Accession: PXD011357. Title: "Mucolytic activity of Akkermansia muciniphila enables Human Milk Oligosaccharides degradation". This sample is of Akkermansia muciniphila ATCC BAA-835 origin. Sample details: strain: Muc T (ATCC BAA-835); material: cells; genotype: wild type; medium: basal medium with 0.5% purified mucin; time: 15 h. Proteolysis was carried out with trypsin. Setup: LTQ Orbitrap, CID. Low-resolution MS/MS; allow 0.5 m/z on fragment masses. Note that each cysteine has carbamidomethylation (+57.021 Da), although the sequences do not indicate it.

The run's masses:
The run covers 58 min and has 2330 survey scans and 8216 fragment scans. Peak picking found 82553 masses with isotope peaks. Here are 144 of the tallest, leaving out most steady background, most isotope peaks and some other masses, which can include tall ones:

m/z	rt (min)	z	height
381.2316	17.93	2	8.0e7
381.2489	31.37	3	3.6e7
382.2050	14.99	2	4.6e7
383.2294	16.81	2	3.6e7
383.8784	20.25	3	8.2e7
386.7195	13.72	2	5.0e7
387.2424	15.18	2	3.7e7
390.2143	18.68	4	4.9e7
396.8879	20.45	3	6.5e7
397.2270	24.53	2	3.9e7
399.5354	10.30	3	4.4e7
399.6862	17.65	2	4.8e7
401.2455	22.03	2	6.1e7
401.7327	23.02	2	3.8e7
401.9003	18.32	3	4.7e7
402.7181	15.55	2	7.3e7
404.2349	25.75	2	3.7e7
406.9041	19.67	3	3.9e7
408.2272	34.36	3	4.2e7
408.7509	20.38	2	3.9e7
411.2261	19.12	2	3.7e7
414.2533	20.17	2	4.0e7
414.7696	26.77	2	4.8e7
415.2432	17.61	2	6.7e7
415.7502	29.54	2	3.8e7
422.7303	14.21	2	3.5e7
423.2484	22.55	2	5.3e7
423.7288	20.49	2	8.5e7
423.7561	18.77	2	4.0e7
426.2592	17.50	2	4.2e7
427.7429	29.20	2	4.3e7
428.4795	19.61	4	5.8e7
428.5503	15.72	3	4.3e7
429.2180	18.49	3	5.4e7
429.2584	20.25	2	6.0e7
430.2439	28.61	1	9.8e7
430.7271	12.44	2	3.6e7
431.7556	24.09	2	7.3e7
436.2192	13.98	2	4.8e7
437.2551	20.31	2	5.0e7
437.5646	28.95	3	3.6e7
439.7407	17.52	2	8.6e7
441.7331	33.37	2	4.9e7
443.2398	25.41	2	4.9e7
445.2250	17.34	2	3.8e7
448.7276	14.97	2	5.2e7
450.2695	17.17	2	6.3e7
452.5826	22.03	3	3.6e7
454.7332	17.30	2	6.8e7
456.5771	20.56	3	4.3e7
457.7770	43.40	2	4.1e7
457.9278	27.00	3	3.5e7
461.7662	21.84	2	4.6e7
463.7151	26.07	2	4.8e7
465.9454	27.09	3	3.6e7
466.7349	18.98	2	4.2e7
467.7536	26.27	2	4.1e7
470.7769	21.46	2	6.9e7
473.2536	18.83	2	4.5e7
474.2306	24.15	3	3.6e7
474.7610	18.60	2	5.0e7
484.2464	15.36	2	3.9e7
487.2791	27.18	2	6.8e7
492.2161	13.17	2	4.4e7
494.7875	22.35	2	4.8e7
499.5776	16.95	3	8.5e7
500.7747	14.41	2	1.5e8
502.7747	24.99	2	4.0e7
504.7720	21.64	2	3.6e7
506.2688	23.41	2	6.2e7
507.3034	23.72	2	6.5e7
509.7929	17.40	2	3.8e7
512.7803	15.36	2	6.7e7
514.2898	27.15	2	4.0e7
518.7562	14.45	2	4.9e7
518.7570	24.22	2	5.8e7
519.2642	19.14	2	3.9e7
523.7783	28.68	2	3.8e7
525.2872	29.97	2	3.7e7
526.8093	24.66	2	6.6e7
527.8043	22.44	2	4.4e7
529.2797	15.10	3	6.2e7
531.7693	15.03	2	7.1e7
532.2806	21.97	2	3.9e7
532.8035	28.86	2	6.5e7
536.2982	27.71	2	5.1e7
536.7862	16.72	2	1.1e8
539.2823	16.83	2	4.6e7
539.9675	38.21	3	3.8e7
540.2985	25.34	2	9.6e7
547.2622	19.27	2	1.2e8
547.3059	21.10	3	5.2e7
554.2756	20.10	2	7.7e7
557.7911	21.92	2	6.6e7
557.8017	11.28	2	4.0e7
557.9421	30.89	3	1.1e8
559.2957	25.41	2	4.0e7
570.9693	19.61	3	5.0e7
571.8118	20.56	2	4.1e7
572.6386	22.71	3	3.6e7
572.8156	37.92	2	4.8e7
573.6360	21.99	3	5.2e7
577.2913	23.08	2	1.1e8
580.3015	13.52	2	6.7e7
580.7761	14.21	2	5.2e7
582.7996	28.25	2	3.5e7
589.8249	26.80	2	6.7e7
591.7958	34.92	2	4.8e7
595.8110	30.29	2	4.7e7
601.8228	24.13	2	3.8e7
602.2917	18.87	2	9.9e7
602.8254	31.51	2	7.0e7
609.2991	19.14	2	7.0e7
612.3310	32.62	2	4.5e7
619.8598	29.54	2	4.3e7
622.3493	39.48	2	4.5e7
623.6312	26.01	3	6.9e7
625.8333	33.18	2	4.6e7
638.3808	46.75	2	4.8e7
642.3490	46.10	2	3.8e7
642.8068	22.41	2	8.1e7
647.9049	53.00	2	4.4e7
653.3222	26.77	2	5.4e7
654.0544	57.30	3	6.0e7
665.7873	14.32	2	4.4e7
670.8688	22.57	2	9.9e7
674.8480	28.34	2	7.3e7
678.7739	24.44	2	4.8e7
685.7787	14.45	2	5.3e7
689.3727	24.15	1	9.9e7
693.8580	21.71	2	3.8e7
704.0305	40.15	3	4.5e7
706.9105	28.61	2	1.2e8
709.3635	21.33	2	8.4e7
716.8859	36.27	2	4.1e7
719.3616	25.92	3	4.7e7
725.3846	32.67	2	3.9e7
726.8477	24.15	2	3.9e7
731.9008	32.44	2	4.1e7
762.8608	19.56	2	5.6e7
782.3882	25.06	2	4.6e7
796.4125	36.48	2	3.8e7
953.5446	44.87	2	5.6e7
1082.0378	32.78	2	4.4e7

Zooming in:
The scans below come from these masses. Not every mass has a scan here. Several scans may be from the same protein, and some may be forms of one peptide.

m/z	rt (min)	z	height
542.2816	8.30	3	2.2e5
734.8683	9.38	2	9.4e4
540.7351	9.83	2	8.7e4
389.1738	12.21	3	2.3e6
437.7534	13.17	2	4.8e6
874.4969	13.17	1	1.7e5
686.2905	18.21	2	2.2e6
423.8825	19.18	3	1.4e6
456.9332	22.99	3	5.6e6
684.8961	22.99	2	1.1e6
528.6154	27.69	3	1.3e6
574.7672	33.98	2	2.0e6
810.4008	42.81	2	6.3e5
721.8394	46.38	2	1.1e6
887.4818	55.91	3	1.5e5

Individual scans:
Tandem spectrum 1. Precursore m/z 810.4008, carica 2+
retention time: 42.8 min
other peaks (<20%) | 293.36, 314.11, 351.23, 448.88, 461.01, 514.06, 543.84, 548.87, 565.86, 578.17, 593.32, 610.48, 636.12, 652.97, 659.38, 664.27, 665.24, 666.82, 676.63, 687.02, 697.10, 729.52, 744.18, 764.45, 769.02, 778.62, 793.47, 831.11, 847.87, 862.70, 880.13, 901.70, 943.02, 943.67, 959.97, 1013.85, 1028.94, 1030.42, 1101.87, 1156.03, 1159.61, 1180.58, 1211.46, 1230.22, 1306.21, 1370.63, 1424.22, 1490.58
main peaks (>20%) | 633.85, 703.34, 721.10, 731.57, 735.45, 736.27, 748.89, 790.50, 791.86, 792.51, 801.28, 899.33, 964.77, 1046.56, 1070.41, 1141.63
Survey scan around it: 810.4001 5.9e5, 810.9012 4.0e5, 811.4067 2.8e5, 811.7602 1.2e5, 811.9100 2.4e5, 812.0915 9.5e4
Plausible peptides:
- DDTEIFSPQELIGR (confidence 60%)
Identified fragments: y9 at 1046.56 | y8 at 899.33 | b6 at 721.10 | prec-18^2 at 801.28 | b6-18 at 703.34 | y10-18 at 1141.63 | y10 at 1159.61 | b4 at 461.01 | b3-18 at 314.11 | b12-18 at 1370.63

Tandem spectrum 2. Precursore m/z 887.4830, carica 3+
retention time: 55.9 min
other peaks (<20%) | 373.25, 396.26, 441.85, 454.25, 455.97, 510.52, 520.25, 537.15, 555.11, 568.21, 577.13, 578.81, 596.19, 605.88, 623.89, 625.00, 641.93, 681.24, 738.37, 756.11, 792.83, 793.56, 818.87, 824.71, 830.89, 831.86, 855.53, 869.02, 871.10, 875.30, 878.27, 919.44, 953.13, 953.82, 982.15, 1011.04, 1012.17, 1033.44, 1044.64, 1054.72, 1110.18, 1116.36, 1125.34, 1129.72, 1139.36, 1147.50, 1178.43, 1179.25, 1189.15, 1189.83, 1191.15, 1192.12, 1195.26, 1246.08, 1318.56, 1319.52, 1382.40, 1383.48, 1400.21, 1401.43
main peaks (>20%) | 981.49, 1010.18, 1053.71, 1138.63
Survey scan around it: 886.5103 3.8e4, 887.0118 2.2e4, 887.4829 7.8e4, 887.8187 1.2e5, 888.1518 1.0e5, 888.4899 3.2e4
Plausible peptides:
- VALTGLSGGPDLSSVFSLLGREETVR (confidence 90%)
Identified fragments: y19^2 at 1010.18 | y20^2 at 1053.71 | y22^2 at 1138.63 | y18^2 at 981.49 | y24^3 at 830.89 | y23^2 at 1189.15 | y21^2 at 1110.18 | y17^2 at 953.13 | b6 at 555.11 | y23^3 at 793.56

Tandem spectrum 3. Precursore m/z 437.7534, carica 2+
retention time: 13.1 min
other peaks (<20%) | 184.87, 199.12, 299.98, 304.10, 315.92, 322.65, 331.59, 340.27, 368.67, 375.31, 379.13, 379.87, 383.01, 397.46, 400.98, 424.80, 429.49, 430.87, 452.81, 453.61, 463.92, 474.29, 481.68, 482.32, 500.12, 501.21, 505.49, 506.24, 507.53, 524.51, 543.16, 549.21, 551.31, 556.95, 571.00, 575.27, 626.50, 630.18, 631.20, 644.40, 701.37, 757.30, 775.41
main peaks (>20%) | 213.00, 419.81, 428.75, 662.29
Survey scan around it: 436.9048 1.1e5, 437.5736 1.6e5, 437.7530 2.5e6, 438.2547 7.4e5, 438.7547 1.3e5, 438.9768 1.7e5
Plausible peptides:
- VLSTVAER (confidence 99%)
Identified fragments: prec-18^2 at 428.75 | y6 at 662.29 | b2 at 213.00 | b5 at 500.12 | y3 at 375.31 | y5 at 575.27 | y4 at 474.29 | b3 at 299.98 | y6^2 at 331.59 | b4-18 at 383.01 | y2 at 304.10 | b5-18 at 482.32 | b5 13C at 501.21

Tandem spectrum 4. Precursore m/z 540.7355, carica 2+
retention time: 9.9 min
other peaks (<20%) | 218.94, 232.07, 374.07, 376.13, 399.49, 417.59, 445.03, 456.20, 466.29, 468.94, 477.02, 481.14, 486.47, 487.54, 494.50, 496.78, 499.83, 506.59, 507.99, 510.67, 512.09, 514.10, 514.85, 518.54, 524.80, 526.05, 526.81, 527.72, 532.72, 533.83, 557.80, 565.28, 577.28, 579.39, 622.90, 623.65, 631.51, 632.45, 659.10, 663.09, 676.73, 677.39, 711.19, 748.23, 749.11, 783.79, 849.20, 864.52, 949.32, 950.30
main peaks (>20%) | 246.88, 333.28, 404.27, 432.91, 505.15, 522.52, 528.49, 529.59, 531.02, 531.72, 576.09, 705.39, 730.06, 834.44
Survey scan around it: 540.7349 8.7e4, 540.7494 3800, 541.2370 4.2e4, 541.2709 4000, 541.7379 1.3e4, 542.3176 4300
Plausible peptides:
- MDEEATATGR (confidence 99%)
Identified fragments: y5 or b4 at 505.15 | prec-18^2 at 531.72 | y6 or b5 at 576.09 | y8 at 834.44 | y4 at 404.27 | y7 at 705.39 | b2 at 246.88 | y3 at 333.28 | b8 at 849.20 | y9 at 949.32 | y2 at 232.07 | b7 at 748.23 | b3 at 376.13 | y9 13C at 950.30 | b6-18 at 659.10 | a4 at 477.02 | b7 13C at 749.11 | a2 at 218.94

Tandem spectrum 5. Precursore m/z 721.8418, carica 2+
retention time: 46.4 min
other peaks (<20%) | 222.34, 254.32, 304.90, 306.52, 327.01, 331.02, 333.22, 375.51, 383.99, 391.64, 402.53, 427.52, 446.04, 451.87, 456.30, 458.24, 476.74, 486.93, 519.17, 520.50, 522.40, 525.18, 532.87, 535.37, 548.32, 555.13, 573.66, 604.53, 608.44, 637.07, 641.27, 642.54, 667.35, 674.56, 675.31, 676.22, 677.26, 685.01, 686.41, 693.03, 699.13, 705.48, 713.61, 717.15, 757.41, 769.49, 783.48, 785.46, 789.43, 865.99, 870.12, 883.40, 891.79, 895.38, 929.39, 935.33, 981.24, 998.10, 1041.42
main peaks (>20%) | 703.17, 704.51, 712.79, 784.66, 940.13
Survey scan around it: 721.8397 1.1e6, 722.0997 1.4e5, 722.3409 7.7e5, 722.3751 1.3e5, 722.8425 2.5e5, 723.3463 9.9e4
Plausible peptides:
- QSDATGVFEFWR (confidence 99%)
Identified fragments: prec-18^2 at 712.79 | y8 at 1041.42 | b3 at 331.02 | y6 at 883.40 | b4-18 at 383.99 | b9 at 935.33 | b7-18 at 641.27

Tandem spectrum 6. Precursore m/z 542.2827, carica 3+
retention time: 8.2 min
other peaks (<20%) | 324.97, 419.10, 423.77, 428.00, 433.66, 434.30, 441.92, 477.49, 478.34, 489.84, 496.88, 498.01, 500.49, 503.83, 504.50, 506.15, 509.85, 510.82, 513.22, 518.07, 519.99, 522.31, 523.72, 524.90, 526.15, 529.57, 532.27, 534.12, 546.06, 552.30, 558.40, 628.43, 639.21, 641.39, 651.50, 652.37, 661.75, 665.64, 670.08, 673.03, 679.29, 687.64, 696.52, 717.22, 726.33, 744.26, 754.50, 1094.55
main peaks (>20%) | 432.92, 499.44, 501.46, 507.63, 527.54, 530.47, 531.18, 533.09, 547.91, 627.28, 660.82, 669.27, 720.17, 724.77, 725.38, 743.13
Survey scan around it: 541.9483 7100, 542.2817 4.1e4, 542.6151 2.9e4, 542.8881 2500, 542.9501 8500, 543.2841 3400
Plausible peptides:
- RESGKPVQPDPEKAS (confidence 99%)
Identified fragments: b12^2 at 660.82 | b14^3 at 507.63 | y12^2 at 627.28 | y7 at 743.13 | b13^2 at 724.77 | y5 at 531.18 | b10^2 at 547.91 | b8-18^2 at 432.92 | y5-18 at 513.22 | b7 at 754.50 | b8^2 at 441.92 | y7 13C at 744.26 | y5 13C at 532.27 | b5 at 558.40 | b10 at 1094.55 | y4 at 434.30

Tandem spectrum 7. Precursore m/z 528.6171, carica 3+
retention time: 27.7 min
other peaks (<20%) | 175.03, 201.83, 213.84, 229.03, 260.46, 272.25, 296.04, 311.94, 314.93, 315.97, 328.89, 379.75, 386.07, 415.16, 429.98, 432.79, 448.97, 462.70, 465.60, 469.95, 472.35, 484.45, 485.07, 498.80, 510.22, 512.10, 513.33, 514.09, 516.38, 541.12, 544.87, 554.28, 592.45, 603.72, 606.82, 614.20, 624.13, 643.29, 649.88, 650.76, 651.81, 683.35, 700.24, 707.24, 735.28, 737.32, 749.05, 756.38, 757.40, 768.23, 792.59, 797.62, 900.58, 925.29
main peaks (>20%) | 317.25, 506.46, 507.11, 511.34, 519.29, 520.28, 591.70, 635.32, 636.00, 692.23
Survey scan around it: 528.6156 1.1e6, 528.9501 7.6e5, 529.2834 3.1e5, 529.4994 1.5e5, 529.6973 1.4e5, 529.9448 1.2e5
Plausible peptides:
- SNISLTFVAHQPNR (confidence 98%)
Identified fragments: y12^2 at 692.23 | y11^2 at 635.32 | y13^2 at 749.05 | y8^2 at 485.07 | y1 at 175.03 | y3 at 386.07

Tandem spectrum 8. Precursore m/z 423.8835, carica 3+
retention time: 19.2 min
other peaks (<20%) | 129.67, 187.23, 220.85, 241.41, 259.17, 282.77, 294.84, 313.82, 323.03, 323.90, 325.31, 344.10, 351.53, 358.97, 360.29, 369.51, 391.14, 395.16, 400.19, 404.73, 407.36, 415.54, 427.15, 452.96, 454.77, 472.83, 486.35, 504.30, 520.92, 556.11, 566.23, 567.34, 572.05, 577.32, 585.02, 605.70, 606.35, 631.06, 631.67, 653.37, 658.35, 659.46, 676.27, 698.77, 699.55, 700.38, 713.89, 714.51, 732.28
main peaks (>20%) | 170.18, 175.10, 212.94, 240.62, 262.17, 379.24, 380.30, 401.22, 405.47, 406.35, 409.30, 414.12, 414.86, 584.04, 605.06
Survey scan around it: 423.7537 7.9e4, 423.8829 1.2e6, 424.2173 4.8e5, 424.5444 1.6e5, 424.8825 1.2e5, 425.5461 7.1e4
Plausible peptides: no reliable match

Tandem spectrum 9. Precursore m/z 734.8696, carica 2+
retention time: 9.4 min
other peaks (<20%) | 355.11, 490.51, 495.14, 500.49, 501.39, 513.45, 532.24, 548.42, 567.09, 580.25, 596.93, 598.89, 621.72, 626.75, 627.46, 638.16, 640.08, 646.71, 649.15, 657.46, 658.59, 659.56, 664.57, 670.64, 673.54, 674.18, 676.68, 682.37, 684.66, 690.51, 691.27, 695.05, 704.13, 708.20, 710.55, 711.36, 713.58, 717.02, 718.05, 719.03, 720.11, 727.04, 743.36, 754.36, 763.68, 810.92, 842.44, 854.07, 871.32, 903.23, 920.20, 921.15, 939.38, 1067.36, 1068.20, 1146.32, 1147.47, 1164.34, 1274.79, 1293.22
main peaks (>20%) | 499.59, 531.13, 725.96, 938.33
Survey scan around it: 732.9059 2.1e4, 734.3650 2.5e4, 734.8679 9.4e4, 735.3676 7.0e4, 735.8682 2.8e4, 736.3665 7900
Plausible peptides:
- ESGKPVQPDPEKAS (confidence 99%)
Identified fragments: prec-18^2 at 725.96 | b9 at 938.33 | y5 at 531.13 | y10 at 1067.36 | b9-18 at 920.20 | b13^2 at 682.37 | b9 13C at 939.38 | b6-18 at 580.25 | y10 13C at 1068.20 | b9-18 13C at 921.15 | b7-18 at 708.20 | b11 at 1164.34 | b11-18 at 1146.32 | y12^2 at 626.75 | y5 13C at 532.24

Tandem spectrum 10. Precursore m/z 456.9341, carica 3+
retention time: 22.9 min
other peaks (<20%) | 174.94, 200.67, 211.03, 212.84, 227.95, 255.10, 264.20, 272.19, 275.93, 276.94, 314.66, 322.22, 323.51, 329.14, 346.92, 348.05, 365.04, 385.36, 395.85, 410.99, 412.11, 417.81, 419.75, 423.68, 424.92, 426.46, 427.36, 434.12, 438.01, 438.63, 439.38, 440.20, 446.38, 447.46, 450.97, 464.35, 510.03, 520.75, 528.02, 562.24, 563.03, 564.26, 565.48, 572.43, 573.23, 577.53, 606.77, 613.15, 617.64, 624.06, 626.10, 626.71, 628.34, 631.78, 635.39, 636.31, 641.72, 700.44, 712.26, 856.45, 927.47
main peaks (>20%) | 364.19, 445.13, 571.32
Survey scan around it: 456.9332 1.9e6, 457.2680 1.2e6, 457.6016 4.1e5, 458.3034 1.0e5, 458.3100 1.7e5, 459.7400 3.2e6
Plausible peptides:
- VQTLAEVPDKIR (confidence 99%)
Identified fragments: y10^2 at 571.32 | y6^2 at 364.19 | y11-18^2 or y11-17^2 at 626.71 | y11^2 at 635.39 | b2 at 227.95 | y9^2 at 520.75 | b2-17 at 211.03 | y5 at 628.34 | y8^2 at 464.35 | y8 at 927.47 | y5^2 at 314.66 | b3 at 329.14 | y1 at 174.94

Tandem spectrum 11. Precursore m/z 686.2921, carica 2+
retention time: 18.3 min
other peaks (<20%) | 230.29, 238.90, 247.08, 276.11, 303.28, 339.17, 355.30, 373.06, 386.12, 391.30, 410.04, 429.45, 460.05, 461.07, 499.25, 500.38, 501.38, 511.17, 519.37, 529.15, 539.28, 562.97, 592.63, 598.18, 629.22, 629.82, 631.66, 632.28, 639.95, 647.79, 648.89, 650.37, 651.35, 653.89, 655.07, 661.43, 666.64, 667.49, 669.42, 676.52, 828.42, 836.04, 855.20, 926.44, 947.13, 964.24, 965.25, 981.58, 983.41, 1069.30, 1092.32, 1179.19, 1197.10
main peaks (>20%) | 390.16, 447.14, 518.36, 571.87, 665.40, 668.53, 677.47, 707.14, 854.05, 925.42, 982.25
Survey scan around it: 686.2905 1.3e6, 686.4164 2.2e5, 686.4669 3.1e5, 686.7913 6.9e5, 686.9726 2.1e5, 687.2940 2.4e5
Plausible peptides:
- GGDCGPYFQSQR (confidence 99%)
Identified fragments: y8 or b9 at 982.25 | y9^2 at 571.87 | y7 at 925.42 | y5 at 665.40 | y4 at 518.36 | y3 at 390.16 | b8 at 854.05 | prec-18^2 at 677.47 | b5 at 447.14 | b7 at 707.14 | b8-18 at 836.04 | b9-17 at 965.25 | y10^2 at 629.22 | y7 13C at 926.44 | b9-18 at 964.24 | b10 at 1069.30 | b11-18 at 1179.19 | y9-18^2 at 562.97 | b8 13C at 855.20 | y2 at 303.28 | y6 at 828.42 | y3 13C at 391.30 | y4 13C at 519.37

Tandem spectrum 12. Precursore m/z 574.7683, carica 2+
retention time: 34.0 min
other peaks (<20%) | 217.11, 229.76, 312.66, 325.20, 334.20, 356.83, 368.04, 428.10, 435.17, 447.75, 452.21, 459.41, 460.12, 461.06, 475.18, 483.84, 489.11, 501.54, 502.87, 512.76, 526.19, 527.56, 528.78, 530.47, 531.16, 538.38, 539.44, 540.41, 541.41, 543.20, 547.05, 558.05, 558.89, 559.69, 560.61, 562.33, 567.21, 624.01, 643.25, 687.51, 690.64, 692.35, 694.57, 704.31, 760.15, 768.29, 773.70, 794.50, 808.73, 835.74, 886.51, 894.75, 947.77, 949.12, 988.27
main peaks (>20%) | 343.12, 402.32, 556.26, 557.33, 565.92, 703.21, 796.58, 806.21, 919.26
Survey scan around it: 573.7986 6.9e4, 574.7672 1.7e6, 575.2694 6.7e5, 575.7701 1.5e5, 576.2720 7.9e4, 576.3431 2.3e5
Plausible peptides:
- NDIYDAYFK (confidence 95%)
Identified fragments: y6 at 806.21 | b3 at 343.12 | prec-18^2 at 565.92 | y7 at 919.26 | b2 at 229.76 | y5 at 643.25 | y7^2 at 460.12 | b4-17 at 489.11

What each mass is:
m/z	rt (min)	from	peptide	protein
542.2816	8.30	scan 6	RESGKPVQPDPEKAS	Glycoside hydrolase family 57 (B2UN71)
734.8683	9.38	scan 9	ESGKPVQPDPEKAS	Glycoside hydrolase family 57 (B2UN71)
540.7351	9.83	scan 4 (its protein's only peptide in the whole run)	MDEEATATGR	XRE family transcriptional regulator (B2UPD2) (rests on one peptide)
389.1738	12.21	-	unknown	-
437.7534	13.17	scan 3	VLSTVAER	Glycoside hydrolase family 57 (B2UN71)
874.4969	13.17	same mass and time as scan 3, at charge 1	VLSTVAER	Glycoside hydrolase family 57 (B2UN71)
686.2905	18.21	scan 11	GGDCGPYFQSQR	gltX
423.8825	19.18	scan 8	unknown	-
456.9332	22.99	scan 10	VQTLAEVPDKIR	gltX
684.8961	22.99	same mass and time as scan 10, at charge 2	VQTLAEVPDKIR	gltX
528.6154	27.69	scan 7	SNISLTFVAHQPNR	Glycoside hydrolase family 57 (B2UN71)
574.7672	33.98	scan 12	NDIYDAYFK	gltX
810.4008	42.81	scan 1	DDTEIFSPQELIGR (uncertain)	gltX, if the peptide is right
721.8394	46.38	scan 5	QSDATGVFEFWR	Glycoside hydrolase family 57 (B2UN71)
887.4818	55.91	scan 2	VALTGLSGGPDLSSVFSLLGREETVR	gltX

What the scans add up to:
- Scans 2, 10, 11 and 12: 4 peptides of Glutamate--tRNA ligase (gltX, B2UN91). These scans cover residues 76-96, 324-335 and 400-425 of its 433 residues. Scan 1 may belong here too.
- Scans 3, 5, 6, 7 and 9: 5 peptides of Glycoside hydrolase family 57 (Amuc_1868, B2UN71). These scans cover residues 2-15, 39-46, 248-259 and 381-395 of its 395 residues.